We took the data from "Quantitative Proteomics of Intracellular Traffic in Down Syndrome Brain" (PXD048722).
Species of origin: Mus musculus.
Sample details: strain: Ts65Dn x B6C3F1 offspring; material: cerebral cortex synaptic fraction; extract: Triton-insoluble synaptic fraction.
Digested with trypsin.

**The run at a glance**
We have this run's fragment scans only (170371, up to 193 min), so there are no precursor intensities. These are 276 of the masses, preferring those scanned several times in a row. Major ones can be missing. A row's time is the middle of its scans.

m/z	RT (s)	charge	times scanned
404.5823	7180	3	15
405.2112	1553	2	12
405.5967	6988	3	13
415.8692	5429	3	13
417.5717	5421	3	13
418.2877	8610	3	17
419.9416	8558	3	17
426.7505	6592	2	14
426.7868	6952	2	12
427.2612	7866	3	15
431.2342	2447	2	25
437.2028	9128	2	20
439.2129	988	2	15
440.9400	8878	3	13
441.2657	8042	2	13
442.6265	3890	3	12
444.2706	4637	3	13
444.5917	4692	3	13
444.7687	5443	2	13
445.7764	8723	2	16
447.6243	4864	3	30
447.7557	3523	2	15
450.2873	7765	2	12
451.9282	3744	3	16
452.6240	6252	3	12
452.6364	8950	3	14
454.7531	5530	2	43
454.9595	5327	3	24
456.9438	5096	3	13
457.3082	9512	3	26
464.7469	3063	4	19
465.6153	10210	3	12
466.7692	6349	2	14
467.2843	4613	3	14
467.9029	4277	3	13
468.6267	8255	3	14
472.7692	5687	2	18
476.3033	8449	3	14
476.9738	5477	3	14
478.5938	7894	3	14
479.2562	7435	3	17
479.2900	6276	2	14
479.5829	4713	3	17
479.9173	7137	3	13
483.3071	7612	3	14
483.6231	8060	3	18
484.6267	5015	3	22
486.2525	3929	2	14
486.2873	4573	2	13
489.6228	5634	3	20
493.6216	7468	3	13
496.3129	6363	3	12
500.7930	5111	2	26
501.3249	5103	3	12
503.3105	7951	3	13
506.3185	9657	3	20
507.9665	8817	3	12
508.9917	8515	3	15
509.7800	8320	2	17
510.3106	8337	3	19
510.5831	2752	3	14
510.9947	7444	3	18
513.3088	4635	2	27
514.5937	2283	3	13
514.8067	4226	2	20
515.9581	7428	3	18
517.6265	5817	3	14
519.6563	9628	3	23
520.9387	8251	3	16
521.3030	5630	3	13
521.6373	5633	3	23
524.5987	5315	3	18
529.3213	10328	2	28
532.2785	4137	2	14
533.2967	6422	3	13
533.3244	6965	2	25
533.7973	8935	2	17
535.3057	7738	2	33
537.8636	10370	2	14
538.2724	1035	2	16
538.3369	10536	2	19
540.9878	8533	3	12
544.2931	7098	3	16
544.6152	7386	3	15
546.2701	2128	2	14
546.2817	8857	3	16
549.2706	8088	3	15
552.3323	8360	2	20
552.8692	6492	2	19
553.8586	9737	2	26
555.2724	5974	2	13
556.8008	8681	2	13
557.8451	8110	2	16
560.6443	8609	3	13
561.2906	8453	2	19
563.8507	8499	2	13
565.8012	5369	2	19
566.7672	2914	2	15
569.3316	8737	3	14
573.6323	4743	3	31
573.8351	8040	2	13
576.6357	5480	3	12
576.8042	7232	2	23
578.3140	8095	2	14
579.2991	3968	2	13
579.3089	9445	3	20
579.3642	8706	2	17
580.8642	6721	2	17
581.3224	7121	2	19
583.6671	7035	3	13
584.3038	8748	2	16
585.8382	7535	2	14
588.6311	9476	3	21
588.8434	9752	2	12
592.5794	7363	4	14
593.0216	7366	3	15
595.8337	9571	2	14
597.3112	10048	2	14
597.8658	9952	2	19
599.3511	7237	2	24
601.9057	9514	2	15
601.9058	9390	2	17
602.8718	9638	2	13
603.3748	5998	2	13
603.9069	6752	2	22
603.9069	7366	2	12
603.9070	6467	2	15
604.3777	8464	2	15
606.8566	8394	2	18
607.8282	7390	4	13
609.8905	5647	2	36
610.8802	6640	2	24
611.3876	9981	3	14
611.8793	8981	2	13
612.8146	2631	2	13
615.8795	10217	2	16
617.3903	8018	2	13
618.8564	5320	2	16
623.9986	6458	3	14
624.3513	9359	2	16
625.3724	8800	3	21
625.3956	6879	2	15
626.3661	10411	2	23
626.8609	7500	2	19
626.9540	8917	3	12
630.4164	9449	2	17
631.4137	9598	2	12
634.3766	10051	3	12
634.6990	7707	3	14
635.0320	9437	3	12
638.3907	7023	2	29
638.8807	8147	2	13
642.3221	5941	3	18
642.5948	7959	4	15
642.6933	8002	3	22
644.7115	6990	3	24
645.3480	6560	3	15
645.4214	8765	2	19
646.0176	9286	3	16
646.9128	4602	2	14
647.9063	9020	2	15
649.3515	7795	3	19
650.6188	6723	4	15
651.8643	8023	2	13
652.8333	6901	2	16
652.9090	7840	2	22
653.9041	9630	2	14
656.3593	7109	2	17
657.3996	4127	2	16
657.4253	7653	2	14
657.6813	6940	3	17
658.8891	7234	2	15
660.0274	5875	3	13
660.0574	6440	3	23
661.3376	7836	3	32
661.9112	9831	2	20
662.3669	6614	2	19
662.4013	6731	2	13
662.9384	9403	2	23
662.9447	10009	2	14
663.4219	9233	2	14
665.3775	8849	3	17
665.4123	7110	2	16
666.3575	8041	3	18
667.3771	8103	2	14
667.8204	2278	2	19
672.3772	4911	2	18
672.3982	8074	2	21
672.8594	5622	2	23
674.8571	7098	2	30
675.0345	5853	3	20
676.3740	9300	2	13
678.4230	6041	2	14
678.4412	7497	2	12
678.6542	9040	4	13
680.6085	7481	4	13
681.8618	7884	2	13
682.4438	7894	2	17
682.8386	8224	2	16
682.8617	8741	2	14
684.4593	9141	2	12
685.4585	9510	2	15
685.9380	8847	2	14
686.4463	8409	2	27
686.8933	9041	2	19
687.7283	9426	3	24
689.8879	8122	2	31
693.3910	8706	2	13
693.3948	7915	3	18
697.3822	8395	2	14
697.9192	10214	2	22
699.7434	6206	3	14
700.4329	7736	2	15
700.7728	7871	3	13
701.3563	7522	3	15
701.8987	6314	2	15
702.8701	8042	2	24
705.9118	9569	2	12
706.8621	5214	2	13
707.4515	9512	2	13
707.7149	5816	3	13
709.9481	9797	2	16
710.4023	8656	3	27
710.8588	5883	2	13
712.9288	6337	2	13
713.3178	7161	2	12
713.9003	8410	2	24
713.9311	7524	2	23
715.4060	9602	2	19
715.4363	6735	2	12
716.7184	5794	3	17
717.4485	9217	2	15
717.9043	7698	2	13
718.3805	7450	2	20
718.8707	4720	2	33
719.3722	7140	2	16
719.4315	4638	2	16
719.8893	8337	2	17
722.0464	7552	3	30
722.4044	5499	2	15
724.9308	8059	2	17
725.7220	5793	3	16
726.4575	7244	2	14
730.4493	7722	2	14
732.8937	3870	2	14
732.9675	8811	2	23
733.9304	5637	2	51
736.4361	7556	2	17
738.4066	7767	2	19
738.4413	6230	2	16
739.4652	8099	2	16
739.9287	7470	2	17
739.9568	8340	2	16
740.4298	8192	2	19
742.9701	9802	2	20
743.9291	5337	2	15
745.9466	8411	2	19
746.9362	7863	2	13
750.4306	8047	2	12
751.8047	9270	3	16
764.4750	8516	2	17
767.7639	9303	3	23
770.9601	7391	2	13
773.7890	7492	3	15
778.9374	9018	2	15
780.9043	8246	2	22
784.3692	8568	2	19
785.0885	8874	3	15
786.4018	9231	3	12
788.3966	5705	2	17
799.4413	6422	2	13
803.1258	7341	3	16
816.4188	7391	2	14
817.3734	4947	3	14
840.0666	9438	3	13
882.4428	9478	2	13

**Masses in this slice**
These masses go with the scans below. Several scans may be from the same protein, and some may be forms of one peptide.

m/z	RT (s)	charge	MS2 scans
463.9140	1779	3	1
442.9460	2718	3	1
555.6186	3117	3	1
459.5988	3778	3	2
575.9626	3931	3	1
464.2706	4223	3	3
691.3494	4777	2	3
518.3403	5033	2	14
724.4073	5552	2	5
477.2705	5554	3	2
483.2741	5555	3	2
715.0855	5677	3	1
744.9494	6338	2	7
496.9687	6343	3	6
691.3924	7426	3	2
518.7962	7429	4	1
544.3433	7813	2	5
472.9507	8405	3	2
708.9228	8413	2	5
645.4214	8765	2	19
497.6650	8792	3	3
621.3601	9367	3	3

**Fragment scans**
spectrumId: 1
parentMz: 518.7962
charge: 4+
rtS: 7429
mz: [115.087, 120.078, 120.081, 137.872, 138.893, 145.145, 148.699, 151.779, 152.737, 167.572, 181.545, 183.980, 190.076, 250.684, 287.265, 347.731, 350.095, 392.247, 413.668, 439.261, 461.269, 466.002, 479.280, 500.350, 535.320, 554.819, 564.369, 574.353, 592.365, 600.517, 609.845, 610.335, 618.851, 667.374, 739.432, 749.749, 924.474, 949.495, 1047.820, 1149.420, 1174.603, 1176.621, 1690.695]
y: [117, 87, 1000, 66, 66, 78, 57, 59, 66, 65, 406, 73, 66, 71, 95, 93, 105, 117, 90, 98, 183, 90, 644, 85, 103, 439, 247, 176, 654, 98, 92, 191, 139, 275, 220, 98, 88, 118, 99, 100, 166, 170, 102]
Proposed peptide: [TMTpro]-SSLFPQGLEDSK[TMTpro]R
How sure: firm, 99%
Source protein: Glutamate receptor ionotropic, NMDA 2A (Grin2a, P35436)
Peak identities: Imm-F at 120.081, y(3)(2+) at 347.731, b(1) at 392.247, b(2)-18 at 461.269, b(2) at 479.280, y(7)(2+) at 554.819, a(3) at 564.369, b(3)-18 at 574.353, b(3) at 592.365, y(8)-18(2+) at 609.845, y(8)-17(2+) at 610.335, y(8)(2+) at 618.851, y(9)(2+) at 667.374, b(4) at 739.432

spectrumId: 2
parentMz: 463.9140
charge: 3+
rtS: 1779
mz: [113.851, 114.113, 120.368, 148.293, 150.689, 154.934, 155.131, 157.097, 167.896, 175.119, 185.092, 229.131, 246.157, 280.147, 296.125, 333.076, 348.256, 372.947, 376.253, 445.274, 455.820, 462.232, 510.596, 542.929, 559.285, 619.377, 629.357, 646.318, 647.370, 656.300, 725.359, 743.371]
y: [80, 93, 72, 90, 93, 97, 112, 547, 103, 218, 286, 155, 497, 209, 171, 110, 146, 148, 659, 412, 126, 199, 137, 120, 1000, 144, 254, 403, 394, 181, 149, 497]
Proposed peptide: [TMTpro]-ASPSPSPSEAR
How sure: firm, 99%
Source protein: Proline-rich transmembrane protein 2 (Prrt2, E9PUL5)
Peak identities: internal-SP-28 at 157.097, y(1) at 175.119, internal-SP at 185.092, y(2)-17 at 229.131, y(2) at 246.157, y(5)(2+) at 280.147, a(1) at 348.256, b(1) at 376.253, b(2)-18 at 445.274, y(4) at 462.232, y(5) at 559.285, a(4) at 619.377, b(4)-18 at 629.357, y(6) at 646.318, b(4) at 647.370, y(7)-18 at 725.359, y(7) at 743.371

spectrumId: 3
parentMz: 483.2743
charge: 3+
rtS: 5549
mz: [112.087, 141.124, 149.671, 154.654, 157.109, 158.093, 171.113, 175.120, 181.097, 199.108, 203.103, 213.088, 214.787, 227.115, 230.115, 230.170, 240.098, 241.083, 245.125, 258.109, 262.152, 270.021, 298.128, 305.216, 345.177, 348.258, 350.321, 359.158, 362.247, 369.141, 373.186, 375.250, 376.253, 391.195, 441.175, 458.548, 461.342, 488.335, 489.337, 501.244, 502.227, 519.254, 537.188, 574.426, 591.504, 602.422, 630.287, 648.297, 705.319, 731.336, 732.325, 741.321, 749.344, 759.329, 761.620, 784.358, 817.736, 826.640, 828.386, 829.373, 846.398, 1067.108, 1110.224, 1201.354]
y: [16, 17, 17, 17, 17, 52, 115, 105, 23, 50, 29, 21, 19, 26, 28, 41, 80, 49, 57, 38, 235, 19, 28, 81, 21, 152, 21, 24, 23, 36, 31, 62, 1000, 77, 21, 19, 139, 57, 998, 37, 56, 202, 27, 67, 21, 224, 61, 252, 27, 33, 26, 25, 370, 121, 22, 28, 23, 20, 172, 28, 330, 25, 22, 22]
Proposed peptide: [TMTpro]-ALLPTEQESR
How sure: firm, 99%
Source protein: PHD finger protein 24 (Phf24, Q80TL4)
Peak identities: Imm-R-17 at 112.087, y(1)-18 at 157.109, y(1)-17 at 158.093, internal-PT-28 at 171.113, y(1) at 175.120, internal-PT-18 at 181.097, internal-PT at 199.108, internal-EQ-28 at 230.115, internal-EQ-18 at 240.098, y(2)-17 at 245.125, internal-EQ at 258.109, y(2) at 262.152, cleaved tag at 305.216, a(1) at 348.258, internal-TEQ at 359.158, y(3)-18 at 373.186, b(1) at 376.253, y(3) at 391.195, a(2) at 461.342, b(2) at 489.337, y(4)-18 at 501.244, y(4)-17 at 502.227, y(4) at 519.254, a(3) at 574.426, b(3) at 602.422, y(5)-18 at 630.287, y(5) at 648.297, y(6)-18 at 731.336, y(6)-17 at 732.325, y(6) at 749.344, y(7)-18 at 828.386, y(7)-17 at 829.373, y(7) at 846.398

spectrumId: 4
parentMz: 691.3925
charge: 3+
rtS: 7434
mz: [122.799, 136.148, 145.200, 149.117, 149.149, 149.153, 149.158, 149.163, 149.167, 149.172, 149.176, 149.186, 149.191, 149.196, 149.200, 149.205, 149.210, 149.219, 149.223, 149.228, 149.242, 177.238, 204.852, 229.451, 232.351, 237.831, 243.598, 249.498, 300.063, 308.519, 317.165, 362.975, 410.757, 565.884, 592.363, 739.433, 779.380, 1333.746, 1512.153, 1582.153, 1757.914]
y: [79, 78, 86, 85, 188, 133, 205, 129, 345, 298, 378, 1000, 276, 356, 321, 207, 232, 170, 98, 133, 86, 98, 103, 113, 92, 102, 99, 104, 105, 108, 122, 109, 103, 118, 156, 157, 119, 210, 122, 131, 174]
Proposed peptide: [TMTpro]-SSLFPQGLEDSK[TMTpro]R
How sure: tentative, 60%
Runners-up: something unlisted - tentative, 40%
Source protein: Glutamate receptor ionotropic, NMDA 2A (Grin2a, P35436), if the peptide is right
Peak identities: b(3) at 592.363, b(4) at 739.433, y(9) at 1333.746

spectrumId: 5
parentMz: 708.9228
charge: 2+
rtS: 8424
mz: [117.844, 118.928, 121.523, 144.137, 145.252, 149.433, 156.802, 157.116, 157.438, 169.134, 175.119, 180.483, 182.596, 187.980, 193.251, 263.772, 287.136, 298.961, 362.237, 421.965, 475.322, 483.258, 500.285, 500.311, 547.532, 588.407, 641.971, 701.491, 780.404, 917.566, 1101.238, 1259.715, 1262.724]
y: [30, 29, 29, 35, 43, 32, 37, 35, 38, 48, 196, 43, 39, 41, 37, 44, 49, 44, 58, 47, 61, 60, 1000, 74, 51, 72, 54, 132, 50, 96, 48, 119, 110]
Proposed peptide: [TMTpro]-GLLLTDPVER
How sure: firm, 99%
Source protein: Golgin subfamily A member 7B (GOLGA7B, Q9D428)
Peak identities: y(1) at 175.119, y(2)-17 at 287.136, b(1) at 362.237, b(2) at 475.322, y(4)-17 at 483.258, y(4) at 500.285, b(3) at 588.407, b(4) at 701.491, b(6) at 917.566

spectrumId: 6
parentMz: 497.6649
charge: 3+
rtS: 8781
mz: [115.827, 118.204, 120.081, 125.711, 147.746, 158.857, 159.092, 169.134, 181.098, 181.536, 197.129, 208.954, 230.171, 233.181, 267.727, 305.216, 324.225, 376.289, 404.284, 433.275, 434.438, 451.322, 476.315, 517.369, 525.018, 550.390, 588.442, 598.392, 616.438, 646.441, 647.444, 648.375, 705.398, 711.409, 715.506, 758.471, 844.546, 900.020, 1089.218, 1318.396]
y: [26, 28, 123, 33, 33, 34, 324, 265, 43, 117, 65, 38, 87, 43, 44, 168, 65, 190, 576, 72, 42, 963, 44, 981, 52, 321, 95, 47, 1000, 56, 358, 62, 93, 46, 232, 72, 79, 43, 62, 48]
Proposed peptide: [TMTpro]-VLVVEPVK[TMTpro]
How sure: firm, 99%
Source protein: Trafficking protein particle complex subunit 14 (Trappc14, Q3UTZ3)
Peak identities: internal-PV-28 at 169.134, internal-PV at 197.129, cleaved tag at 305.216, y(3)(2+) at 324.225, a(1) at 376.289, b(1) at 404.284, y(1) at 451.322, b(2) at 517.369, y(2) at 550.390, a(3) at 588.442, b(3) at 616.438, y(3) at 647.444, b(4) at 715.506, y(4)-18 at 758.471, b(5) at 844.546

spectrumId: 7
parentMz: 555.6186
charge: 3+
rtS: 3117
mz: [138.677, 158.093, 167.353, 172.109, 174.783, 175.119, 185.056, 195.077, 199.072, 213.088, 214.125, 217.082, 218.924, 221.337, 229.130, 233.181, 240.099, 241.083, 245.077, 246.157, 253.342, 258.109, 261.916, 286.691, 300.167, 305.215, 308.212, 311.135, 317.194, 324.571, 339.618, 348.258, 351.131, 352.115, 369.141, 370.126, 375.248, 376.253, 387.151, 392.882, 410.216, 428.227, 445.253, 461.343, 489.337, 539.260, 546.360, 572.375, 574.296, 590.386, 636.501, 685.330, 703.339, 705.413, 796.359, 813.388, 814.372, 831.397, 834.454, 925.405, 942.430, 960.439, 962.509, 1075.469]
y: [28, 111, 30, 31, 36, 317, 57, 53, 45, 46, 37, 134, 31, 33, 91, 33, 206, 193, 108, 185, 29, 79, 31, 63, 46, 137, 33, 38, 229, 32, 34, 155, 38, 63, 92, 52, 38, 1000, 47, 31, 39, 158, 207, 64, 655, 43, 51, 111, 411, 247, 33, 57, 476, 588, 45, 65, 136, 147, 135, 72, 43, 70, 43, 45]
Proposed peptide: [TMTpro]-ALTDEQEEQAAR
How sure: firm, 99%
Source protein: PHD finger protein 24 (Phf24, Q80TL4)
Peak identities: y(1)-17 at 158.093, y(1) at 175.119, internal-TD-18 at 199.072, internal-TD at 217.082, y(2)-17 at 229.130, internal-EQ-18 at 240.099, internal-DE at 245.077, y(2) at 246.157, internal-EQ at 258.109, y(3)-17 at 300.167, cleaved tag at 305.215, y(3) at 317.194, a(1) at 348.258, internal-EQE-18 at 369.141, b(1) at 376.253, internal-EQE at 387.151, y(4)-17 at 428.227, y(4) at 445.253, a(2) at 461.343, b(2) at 489.337, b(3)-18 at 572.375, y(5) at 574.296, b(3) at 590.386, y(6)-18 at 685.330, y(6) at 703.339, b(4) at 705.413, y(7)-18 at 813.388, y(7)-17 at 814.372, y(7) at 831.397, b(5) at 834.454, y(8)-18 at 942.430, y(8) at 960.439, b(6) at 962.509, y(9) at 1075.469

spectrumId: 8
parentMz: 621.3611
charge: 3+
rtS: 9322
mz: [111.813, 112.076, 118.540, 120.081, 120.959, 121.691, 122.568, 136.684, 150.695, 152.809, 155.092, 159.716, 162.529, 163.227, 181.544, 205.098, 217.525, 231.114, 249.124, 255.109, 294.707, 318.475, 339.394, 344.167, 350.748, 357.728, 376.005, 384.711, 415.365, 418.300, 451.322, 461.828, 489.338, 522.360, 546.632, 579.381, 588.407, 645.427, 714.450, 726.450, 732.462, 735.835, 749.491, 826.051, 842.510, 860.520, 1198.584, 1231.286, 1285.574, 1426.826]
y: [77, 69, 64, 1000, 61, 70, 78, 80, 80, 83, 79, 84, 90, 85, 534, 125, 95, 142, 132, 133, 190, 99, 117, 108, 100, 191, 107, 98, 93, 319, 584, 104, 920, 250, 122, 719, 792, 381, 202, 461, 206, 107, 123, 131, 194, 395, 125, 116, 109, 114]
Proposed peptide: [TMTpro]-LAVGSQFEFGAK[TMTpro]
How sure: firm, 99%
Source protein: Complement factor H (Cfh, P06909)
Peak identities: Imm-F at 120.081, internal-FG at 205.098, b(1) at 418.300, y(1) at 451.322, b(2) at 489.338, y(2) at 522.360, y(3) at 579.381, b(3) at 588.407, b(4) at 645.427, b(5)-18 at 714.450, y(4) at 726.450, b(5) at 732.462, b(6)-18 at 842.510, b(6) at 860.520

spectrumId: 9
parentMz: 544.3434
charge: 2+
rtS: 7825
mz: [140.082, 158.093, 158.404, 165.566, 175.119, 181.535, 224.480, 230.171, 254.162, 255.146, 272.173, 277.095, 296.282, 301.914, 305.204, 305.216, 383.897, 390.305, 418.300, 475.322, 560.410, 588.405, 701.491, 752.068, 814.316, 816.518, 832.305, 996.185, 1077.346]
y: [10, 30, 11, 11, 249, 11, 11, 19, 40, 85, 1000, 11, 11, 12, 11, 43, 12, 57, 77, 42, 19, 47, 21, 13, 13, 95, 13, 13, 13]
Proposed peptide: [TMTpro]-IGLLDPR
How sure: firm, 99%
Source protein: Splicing factor 3A subunit 1 (Sf3a1, Q8K4Z5)
Peak identities: y(1)-17 at 158.093, y(1) at 175.119, y(2)-18 at 254.162, y(2)-17 at 255.146, y(2) at 272.173, cleaved tag at 305.216, a(1) at 390.305, b(1) at 418.300, b(2) at 475.322, a(3) at 560.410, b(3) at 588.405, b(4) at 701.491, b(5) at 816.518

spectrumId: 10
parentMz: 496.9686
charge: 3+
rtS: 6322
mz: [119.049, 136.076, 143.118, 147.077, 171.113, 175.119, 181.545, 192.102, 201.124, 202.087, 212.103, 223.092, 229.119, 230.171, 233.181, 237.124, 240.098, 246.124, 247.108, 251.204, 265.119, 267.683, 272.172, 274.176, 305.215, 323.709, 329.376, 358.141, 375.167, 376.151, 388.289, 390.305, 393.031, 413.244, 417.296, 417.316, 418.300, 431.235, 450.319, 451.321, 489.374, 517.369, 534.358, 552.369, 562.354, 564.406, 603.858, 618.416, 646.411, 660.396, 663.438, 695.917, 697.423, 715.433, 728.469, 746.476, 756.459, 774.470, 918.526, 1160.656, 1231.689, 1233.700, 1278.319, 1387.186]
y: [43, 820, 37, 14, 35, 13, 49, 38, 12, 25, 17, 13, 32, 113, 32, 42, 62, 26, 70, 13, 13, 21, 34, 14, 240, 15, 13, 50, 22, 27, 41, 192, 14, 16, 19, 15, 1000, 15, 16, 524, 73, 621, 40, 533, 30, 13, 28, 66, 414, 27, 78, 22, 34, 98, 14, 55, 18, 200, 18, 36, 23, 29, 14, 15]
Proposed peptide: [TMTpro]-LVEQYTK[TMTpro]
How sure: firm, 99%
Source protein: Splicing factor 3A subunit 1 (Sf3a1, Q8K4Z5)
Peak identities: Imm-Y at 136.076, internal-VE-28 at 201.124, internal-VE at 229.119, internal-YT-28 at 237.124, internal-YT-18 at 247.108, internal-YT at 265.119, y(2)-18(2+) at 267.683, cleaved tag at 305.215, a(1) at 390.305, y(4)-18(2+) at 413.244, b(1) at 418.300, y(1) at 451.321, a(2) at 489.374, b(2) at 517.369, y(2)-18 at 534.358, y(2) at 552.369, a(3) at 618.416, b(3) at 646.411, y(3)-18 at 697.423, y(3) at 715.433, a(4) at 746.476, b(4)-18 at 756.459, b(4) at 774.470

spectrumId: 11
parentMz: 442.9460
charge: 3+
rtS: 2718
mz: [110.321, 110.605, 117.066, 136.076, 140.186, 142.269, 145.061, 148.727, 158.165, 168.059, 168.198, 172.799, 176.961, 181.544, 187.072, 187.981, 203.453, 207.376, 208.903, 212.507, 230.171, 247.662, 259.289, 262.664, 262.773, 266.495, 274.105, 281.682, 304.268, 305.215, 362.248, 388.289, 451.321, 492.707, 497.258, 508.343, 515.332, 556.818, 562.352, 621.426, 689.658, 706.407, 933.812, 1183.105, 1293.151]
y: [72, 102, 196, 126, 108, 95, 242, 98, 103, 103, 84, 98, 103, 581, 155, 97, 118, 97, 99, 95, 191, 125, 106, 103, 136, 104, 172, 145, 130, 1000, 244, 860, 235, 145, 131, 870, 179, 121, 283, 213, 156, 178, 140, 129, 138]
Proposed peptide: [TMTpro]-VTSNLGK[TMTpro]
How sure: speculative, 35%
Runners-up: SGEK[TMTpro]LGK[TMTpro] - speculative, 25%; something unlisted - tentative, 40%
Another sequence also explains some of the peaks.
Source protein: Dematin (Dmtn, Q9WV69), if the peptide is right
Peak identities, taking the likeliest candidate: cleaved tag at 305.215, y(1) at 451.321, y(2) at 508.343, y(3) at 621.426, b(4) at 706.407

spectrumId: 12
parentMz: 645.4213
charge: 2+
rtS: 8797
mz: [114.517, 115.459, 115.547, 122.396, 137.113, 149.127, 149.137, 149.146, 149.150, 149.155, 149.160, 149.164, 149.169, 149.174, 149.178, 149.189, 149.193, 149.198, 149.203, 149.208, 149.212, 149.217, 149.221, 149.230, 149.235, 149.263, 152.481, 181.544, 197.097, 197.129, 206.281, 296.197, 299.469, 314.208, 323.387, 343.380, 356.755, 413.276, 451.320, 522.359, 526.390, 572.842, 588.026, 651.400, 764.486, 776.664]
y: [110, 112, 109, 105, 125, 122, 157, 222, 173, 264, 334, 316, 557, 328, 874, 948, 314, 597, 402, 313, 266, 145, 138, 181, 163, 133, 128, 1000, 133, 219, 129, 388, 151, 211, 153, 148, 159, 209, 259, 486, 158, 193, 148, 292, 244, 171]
Proposed peptide: unknown

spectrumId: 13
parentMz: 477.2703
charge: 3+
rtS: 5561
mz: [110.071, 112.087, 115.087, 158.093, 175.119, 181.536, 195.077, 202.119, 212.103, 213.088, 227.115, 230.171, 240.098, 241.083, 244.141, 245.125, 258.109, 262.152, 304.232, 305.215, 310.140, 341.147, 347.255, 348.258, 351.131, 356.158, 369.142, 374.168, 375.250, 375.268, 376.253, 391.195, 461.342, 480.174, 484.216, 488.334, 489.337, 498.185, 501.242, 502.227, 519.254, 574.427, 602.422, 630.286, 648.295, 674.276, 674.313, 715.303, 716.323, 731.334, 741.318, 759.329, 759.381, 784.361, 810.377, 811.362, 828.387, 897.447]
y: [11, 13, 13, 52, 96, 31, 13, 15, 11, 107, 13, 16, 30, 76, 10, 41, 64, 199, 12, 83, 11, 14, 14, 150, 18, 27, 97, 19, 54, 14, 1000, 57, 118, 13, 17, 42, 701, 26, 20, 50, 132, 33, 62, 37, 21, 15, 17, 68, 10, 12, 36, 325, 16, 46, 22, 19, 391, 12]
Against scan 3, this peptide measures about 18.01 Da lighter. The peaks in common include scan 3's b(1), b(2), b(3), y(1), y(2), y(3), y(4) and y(5). Moved by the same mass: scan 3's y(6) to 731.334, y(7) to 828.387.
Proposed peptide: [TMTpro]-ALLPT[Dehydrated]EQESR
How sure: good, 85%
Runners-up: something unlisted - speculative, 15%
Source protein: PHD finger protein 24 (Phf24, Q80TL4)
Peak identities: Imm-R-17 at 112.087, y(1)-17 at 158.093, y(1) at 175.119, internal-T[Dehydrated]E-18 at 195.077, internal-T[Dehydrated]E at 213.088, internal-EQ-18 at 240.098, y(2)-18 at 244.141, y(2)-17 at 245.125, internal-EQ at 258.109, y(2) at 262.152, cleaved tag at 305.215, internal-PT[Dehydrated]E at 310.140, internal-T[Dehydrated]EQ at 341.147, a(1) at 348.258, y(3)-17 at 374.168, b(1) at 376.253, y(3) at 391.195, a(2) at 461.342, b(2) at 489.337, y(4)-18 at 501.242, y(4)-17 at 502.227, y(4) at 519.254, a(3) at 574.427, b(3) at 602.422, y(5)-18 at 630.286, y(5) at 648.295, y(6) at 731.334, y(7)-18 at 810.377, y(7)-17 at 811.362, y(7) at 828.387

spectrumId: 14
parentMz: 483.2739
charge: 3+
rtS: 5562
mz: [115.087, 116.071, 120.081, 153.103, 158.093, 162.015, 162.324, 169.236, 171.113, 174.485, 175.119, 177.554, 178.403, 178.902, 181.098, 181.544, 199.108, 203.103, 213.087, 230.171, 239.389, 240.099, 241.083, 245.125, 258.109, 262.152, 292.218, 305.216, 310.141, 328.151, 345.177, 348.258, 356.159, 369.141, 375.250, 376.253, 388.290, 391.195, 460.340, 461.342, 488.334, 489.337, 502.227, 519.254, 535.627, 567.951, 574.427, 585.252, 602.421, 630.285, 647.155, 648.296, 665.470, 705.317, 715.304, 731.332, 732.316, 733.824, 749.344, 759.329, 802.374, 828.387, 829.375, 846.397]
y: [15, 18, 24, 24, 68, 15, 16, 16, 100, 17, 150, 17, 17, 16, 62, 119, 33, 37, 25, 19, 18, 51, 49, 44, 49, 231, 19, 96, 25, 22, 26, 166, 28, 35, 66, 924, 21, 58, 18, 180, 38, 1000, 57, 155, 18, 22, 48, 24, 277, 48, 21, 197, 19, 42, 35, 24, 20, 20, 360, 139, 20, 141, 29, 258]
Same precursor as scan 3 and at about the same time. The peaks in common include scan 3's b(3), y(1), y(2), y(3), y(4), y(5), y(6) and y(7).
Proposed peptide: [TMTpro]-ALLPTEQESR
How sure: firm, 99%
Source protein: PHD finger protein 24 (Phf24, Q80TL4)
Peak identities: y(1)-17 at 158.093, internal-PT-28 at 171.113, y(1) at 175.119, internal-PT-18 at 181.098, internal-PT at 199.108, internal-EQ-18 at 240.099, y(2)-17 at 245.125, internal-EQ at 258.109, y(2) at 262.152, cleaved tag at 305.216, internal-PTE-18 at 310.141, internal-PTE at 328.151, a(1) at 348.258, b(1) at 376.253, y(3) at 391.195, a(2) at 461.342, b(2) at 489.337, y(4)-17 at 502.227, y(4) at 519.254, a(3) at 574.427, internal-PTEQE at 585.252, b(3) at 602.421, y(5)-18 at 630.285, y(5) at 648.296, y(6)-18 at 731.332, y(6)-17 at 732.316, y(6) at 749.344, y(7)-18 at 828.387, y(7)-17 at 829.375, y(7) at 846.397

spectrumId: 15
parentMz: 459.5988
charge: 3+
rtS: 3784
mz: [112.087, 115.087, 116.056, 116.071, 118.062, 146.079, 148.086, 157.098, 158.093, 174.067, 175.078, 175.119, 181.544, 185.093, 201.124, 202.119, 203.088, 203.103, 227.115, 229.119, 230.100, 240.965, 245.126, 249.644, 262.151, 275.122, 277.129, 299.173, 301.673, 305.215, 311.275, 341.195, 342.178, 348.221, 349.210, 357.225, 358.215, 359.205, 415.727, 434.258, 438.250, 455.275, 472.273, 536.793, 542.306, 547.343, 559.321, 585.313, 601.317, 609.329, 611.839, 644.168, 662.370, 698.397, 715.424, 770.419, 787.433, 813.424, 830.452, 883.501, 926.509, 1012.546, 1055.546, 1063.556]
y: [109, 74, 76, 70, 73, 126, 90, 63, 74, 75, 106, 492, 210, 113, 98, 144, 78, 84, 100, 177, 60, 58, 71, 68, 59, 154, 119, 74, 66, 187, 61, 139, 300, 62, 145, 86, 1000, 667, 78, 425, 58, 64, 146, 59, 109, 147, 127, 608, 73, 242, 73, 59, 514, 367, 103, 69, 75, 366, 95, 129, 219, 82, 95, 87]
Proposed peptide: [TMTpro]-EIDLSRPSR
How sure: firm, 99%
Source protein: Glutamate receptor ionotropic, NMDA 2A (Grin2a, P35436)
Peak identities: Imm-R-17 at 112.087, internal-PS-28 at 157.098, y(1)-17 at 158.093, y(1) at 175.119, internal-PS at 185.093, internal-LS at 201.124, internal-ID at 229.119, y(2)-17 at 245.126, y(4)-17(2+) at 249.644, y(2) at 262.151, y(5)(2+) at 301.673, cleaved tag at 305.215, y(3)-18 at 341.195, y(3)-17 at 342.178, y(6)-18(2+) at 349.210, internal-LSR at 357.225, y(6)(2+) at 358.215, y(3) at 359.205, y(7)(2+) at 415.727, b(1) at 434.258, y(8)(2+) at 472.273, b(2) at 547.343, y(5)-17 at 585.313, b(3) at 662.370, y(6)-17 at 698.397, y(6) at 715.424, y(7)-17 at 813.424, y(7) at 830.452, y(8)-17 at 926.509

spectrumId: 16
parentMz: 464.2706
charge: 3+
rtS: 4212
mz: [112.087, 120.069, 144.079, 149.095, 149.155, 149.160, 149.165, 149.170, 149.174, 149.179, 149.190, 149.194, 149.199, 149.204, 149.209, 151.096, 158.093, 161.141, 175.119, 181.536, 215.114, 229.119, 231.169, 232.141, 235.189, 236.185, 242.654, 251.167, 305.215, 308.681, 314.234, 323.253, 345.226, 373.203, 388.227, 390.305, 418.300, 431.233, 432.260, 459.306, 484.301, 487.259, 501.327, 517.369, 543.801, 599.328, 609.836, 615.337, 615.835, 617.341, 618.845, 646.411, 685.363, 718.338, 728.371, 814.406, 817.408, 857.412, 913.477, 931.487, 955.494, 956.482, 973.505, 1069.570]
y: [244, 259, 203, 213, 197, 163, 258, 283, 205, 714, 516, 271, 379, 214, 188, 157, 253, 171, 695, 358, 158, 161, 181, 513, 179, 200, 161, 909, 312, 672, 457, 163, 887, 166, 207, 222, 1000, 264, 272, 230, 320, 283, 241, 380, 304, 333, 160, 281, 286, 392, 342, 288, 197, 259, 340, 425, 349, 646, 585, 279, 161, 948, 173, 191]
Proposed peptide: [TMTpro]-LVEEDRIGR
How sure: firm, 99%
Source protein: Proline-rich transmembrane protein 2 (Prrt2, E9PUL5)
Peak identities: Imm-R-17 at 112.087, y(1)-17 at 158.093, y(1) at 175.119, y(2)-17 at 215.114, internal-VE at 229.119, y(2) at 232.141, y(4)-17(2+) at 242.654, y(4)(2+) at 251.167, cleaved tag at 305.215, y(5)(2+) at 308.681, y(3) at 345.226, y(6)(2+) at 373.203, a(1) at 390.305, b(1) at 418.300, y(4)-17 at 484.301, y(8)(2+) at 487.259, y(4) at 501.327, b(2) at 517.369, y(5)-17 at 599.328, b(3) at 646.411, y(6)-17 at 728.371, y(7)-17 at 857.412, y(8)-18 at 955.494, y(8)-17 at 956.482, y(8) at 973.505

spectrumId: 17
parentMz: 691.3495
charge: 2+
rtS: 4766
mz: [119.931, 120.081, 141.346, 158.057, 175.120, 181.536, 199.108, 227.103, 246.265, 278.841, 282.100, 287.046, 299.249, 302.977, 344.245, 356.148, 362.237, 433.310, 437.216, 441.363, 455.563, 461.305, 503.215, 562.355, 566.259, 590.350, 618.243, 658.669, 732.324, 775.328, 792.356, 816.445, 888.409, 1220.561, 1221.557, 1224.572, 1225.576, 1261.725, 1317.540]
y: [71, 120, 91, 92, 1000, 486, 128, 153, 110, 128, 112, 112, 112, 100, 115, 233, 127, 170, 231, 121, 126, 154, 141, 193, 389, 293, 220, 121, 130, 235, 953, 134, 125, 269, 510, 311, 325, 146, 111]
Proposed peptide: [TMTpro]-GVEPEEFDR
How sure: firm, 99%
Source protein: PHD finger protein 24 (Phf24, Q80TL4)
Peak identities: Imm-F at 120.081, y(1) at 175.120, internal-EP-28 at 199.108, internal-EP at 227.103, internal-EPE at 356.148, b(1) at 362.237, a(2) at 433.310, y(3) at 437.216, b(2) at 461.305, internal-PEEF at 503.215, a(3) at 562.355, y(4) at 566.259, b(3) at 590.350, internal-PEEFD at 618.243, y(6)-17 at 775.328, y(6) at 792.356, b(5) at 816.445

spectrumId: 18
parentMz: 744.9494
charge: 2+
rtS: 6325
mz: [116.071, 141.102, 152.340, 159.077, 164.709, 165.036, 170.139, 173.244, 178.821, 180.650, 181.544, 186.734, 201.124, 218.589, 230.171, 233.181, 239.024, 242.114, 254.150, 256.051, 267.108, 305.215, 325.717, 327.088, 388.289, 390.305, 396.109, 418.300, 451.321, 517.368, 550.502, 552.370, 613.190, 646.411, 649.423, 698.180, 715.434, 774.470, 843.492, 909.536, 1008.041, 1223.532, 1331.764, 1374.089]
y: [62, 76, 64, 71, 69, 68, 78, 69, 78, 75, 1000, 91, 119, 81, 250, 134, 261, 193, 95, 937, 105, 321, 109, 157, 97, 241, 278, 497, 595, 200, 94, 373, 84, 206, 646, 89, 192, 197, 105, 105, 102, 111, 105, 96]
Same neutral mass as scan 10, in a different charge state and at about the same time. The peaks in common include that scan's b(1), b(2), b(3), b(4), y(1), y(2) and y(3).
Proposed peptide: [TMTpro]-LVEQYTK[TMTpro]
How sure: firm, 99%
Source protein: Splicing factor 3A subunit 1 (Sf3a1, Q8K4Z5)
Peak identities: cleaved tag at 305.215, a(1) at 390.305, b(1) at 418.300, y(1) at 451.321, b(2) at 517.368, y(2) at 552.370, b(3) at 646.411, y(3) at 715.434, b(4) at 774.470, y(4) at 843.492

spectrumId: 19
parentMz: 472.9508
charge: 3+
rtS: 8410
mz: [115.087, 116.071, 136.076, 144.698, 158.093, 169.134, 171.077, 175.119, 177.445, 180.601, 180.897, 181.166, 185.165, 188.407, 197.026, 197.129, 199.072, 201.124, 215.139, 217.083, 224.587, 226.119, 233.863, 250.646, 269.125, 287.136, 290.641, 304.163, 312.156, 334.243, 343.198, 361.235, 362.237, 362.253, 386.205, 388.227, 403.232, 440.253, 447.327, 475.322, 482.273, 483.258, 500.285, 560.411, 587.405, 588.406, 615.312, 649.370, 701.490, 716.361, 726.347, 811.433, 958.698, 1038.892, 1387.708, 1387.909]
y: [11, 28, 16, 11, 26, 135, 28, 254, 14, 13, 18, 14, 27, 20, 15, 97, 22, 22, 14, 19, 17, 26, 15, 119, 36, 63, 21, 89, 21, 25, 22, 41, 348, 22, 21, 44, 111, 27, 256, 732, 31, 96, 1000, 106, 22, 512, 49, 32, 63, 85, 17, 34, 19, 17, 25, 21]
Same neutral mass as scan 5, at another charge and at about the same time. Recurring here: that scan's b(1), b(2), b(3), b(4), y(1) and y(4).
Proposed peptide: [TMTpro]-GLLLTDPVER
How sure: firm, 99%
Source protein: Golgin subfamily A member 7B (GOLGA7B, Q9D428)
Peak identities: y(1)-17 at 158.093, internal-PV-28 at 169.134, y(1) at 175.119, internal-PV at 197.129, internal-TD-18 at 199.072, internal-LT at 215.139, internal-TD at 217.083, y(4)(2+) at 250.646, y(2)-17 at 287.136, y(2) at 304.163, internal-DPV at 312.156, a(1) at 334.243, b(1) at 362.237, y(3)-17 at 386.205, y(3) at 403.232, a(2) at 447.327, b(2) at 475.322, y(4)-18 at 482.273, y(4)-17 at 483.258, y(4) at 500.285, a(3) at 560.411, b(3) at 588.406, y(5) at 615.312, b(4) at 701.490, y(6) at 716.361, y(7)-18 at 811.433

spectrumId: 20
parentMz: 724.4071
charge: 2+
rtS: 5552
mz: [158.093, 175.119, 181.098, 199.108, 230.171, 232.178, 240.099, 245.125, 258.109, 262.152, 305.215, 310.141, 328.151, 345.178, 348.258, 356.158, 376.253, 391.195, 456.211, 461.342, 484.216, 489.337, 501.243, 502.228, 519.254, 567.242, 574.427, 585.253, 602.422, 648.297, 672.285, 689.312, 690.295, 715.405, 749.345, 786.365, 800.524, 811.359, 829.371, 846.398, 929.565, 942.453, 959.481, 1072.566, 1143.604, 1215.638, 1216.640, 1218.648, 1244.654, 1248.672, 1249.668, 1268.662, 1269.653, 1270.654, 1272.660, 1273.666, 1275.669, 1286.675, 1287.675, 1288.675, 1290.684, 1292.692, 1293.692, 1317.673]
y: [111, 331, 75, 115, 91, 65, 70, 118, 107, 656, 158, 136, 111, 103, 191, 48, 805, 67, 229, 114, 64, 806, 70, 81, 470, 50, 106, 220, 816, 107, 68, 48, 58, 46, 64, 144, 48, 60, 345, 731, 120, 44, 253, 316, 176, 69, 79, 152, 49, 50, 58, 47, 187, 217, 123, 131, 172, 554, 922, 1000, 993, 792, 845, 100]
The same neutral mass as scan 14, at another charge and at about the same time. The peaks in common include scan 14's b(3), y(1), y(2), y(3), y(4), y(5), y(6) and y(7).
Proposed peptide: [TMTpro]-ALLPTEQESR
How sure: firm, 99%
Source protein: PHD finger protein 24 (Phf24, Q80TL4)
Peak identities: y(1)-17 at 158.093, y(1) at 175.119, internal-PT-18 at 181.098, internal-PT at 199.108, internal-EQ-18 at 240.099, y(2)-17 at 245.125, internal-EQ at 258.109, y(2) at 262.152, cleaved tag at 305.215, internal-PTE-18 at 310.141, internal-PTE at 328.151, a(1) at 348.258, b(1) at 376.253, y(3) at 391.195, internal-PTEQ at 456.211, a(2) at 461.342, b(2) at 489.337, y(4)-18 at 501.243, y(4)-17 at 502.228, y(4) at 519.254, a(3) at 574.427, internal-PTEQE at 585.253, b(3) at 602.422, y(5) at 648.297, internal-PTEQES at 672.285, parent-18(2+) at 715.405, y(6) at 749.345, b(5) at 800.524, y(7)-17 at 829.371, y(7) at 846.398, b(6) at 929.565, y(8)-17 at 942.453, y(8) at 959.481, y(9) at 1072.566

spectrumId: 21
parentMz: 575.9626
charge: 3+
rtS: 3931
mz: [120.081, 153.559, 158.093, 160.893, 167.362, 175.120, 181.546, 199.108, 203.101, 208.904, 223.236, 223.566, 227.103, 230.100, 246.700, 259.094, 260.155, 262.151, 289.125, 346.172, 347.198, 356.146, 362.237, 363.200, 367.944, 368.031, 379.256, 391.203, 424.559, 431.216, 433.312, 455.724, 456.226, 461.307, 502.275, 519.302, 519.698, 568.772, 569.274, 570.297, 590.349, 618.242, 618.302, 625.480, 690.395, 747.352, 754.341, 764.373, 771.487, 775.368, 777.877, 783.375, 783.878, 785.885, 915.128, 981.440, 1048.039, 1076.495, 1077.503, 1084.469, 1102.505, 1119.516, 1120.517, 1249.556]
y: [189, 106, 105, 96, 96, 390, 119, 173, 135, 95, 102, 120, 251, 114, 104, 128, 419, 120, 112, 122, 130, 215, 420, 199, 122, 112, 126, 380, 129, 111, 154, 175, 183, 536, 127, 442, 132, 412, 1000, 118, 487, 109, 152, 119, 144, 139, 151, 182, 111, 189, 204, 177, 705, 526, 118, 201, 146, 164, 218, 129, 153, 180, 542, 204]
Relative to scan 17, the neutral mass is about 344.18 Da heavier. The peaks in common include that scan's b(1), b(2), b(3) and y(1).
Proposed peptide: [TMTpro]-GVEPEEFDRTSR
How sure: firm, 99%
Source protein: PHD finger protein 24 (Phf24, Q80TL4)
Peak identities: Imm-F at 120.081, y(1)-17 at 158.093, y(1) at 175.120, y(4)(2+) at 260.155, y(2) at 262.151, y(3)-17 at 346.172, internal-EPE at 356.146, b(1) at 362.237, y(3) at 363.200, y(6)(2+) at 391.203, a(2) at 433.312, y(7)(2+) at 455.724, y(7)(2+) isotope at 456.226, b(2) at 461.307, y(4)-17 at 502.275, y(4) at 519.302, y(9)(2+) at 568.772, b(3) at 590.349, internal-PEEFD at 618.242, y(6)-17 at 764.373, y(9)-17 at 1119.516

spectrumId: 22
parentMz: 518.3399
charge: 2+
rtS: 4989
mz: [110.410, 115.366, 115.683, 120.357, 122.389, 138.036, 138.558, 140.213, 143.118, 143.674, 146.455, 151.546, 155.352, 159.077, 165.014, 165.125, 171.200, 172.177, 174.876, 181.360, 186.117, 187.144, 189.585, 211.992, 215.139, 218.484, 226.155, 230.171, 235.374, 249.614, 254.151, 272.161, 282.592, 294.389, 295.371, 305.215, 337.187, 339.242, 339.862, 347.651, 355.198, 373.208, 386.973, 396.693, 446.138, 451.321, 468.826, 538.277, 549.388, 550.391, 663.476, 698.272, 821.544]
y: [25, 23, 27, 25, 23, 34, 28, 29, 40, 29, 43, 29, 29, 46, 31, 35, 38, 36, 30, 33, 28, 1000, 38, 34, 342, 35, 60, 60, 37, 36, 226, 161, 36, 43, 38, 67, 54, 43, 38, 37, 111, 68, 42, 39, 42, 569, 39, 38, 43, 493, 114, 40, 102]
Proposed peptide: TLGTIVK[TMTpro]
How sure: good, 95%
Source protein: Complement factor H (Cfh, P06909)
Peak identities: internal-GT at 159.077, a(2) at 187.144, b(2) at 215.139, b(3)-18 at 254.151, b(3) at 272.161, cleaved tag at 305.215, b(4)-18 at 355.198, b(4) at 373.208, y(1) at 451.321, y(2) at 550.391, y(3) at 663.476, y(5) at 821.544

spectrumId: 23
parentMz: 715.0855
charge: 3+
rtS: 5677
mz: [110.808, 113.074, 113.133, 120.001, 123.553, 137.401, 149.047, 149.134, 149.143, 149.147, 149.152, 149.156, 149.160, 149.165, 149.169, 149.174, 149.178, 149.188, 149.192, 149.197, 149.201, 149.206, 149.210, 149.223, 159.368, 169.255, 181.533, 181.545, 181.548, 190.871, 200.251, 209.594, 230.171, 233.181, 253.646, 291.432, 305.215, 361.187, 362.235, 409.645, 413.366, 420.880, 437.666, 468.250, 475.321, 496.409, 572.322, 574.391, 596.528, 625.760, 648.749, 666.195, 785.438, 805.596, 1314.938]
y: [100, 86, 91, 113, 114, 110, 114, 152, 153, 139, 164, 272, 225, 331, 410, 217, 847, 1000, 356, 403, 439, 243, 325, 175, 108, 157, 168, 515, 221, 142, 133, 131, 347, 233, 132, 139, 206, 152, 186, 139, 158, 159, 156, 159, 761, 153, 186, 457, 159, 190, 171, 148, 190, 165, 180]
Proposed peptide: [TMTpro]-GLVPEDDTK[TMTpro]EK[TMTpro]
How sure: speculative, 35%
Runners-up: something unlisted - fair, 65%
Source protein: Splicing factor 3A subunit 1 (Sf3a1, Q8K4Z5), if the peptide is right
Peak identities: cleaved tag at 305.215, b(1) at 362.235, b(2) at 475.321, b(3) at 574.391, y(8)(2+) at 785.438

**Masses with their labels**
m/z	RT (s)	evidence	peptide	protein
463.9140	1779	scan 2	[TMTpro]-ASPSPSPSEAR	Prrt2
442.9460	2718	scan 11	[TMTpro]-VTSNLGK[TMTpro] (only a guess)	Dmtn, if the peptide is right
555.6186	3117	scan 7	[TMTpro]-ALTDEQEEQAAR	Phf24
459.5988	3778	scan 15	[TMTpro]-EIDLSRPSR	Grin2a
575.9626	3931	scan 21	[TMTpro]-GVEPEEFDRTSR	Phf24
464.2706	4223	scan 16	[TMTpro]-LVEEDRIGR	Prrt2
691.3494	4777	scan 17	[TMTpro]-GVEPEEFDR	Phf24
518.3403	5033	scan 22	TLGTIVK[TMTpro]	Cfh
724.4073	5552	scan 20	[TMTpro]-ALLPTEQESR	Phf24
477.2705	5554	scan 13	[TMTpro]-ALLPT[Dehydrated]EQESR	Phf24
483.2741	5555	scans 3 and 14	[TMTpro]-ALLPTEQESR	Phf24
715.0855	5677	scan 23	[TMTpro]-GLVPEDDTK[TMTpro]EK[TMTpro] (only a guess)	Sf3a1, if the peptide is right
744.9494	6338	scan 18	[TMTpro]-LVEQYTK[TMTpro]	Sf3a1
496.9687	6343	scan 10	[TMTpro]-LVEQYTK[TMTpro]	Sf3a1
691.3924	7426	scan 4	[TMTpro]-SSLFPQGLEDSK[TMTpro]R (uncertain)	Grin2a, if the peptide is right
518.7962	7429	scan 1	[TMTpro]-SSLFPQGLEDSK[TMTpro]R	Grin2a
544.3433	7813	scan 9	[TMTpro]-IGLLDPR	Sf3a1
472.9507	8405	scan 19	[TMTpro]-GLLLTDPVER	GOLGA7B
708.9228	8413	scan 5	[TMTpro]-GLLLTDPVER	GOLGA7B
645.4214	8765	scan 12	unknown	-
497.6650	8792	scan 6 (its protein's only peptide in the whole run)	[TMTpro]-VLVVEPVK[TMTpro]	Trappc14 (rests on one peptide)
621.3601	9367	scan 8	[TMTpro]-LAVGSQFEFGAK[TMTpro]	Cfh

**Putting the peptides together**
- Scans 1 and 15: 2 peptides of Glutamate receptor ionotropic, NMDA 2A (Grin2a, P35436). These scans cover residues 1301-1309 and 1341-1353 of its 1464 residues. Scan 4 may belong here too.
- Scans 2 and 16: 2 peptides of Proline-rich transmembrane protein 2 (Prrt2, E9PUL5). These scans cover residues 97-107 and 228-236 of its 346 residues.
- Scans 3, 7, 13, 14, 17, 20 and 21: 4 peptides of PHD finger protein 24 (Phf24, Q80TL4). These scans cover residues 87-98, 239-250 and 360-369 of its 400 residues.
- Scans 8 and 22: 2 peptides of Complement factor H (Cfh, P06909). These scans cover residues 58-64 and 98-109 of its 1234 residues.
- Scans 9, 10 and 18: 2 peptides of Splicing factor 3A subunit 1 (Sf3a1, Q8K4Z5). These scans cover residues 211-217 and 429-435 of its 791 residues. Scan 23 may belong here too.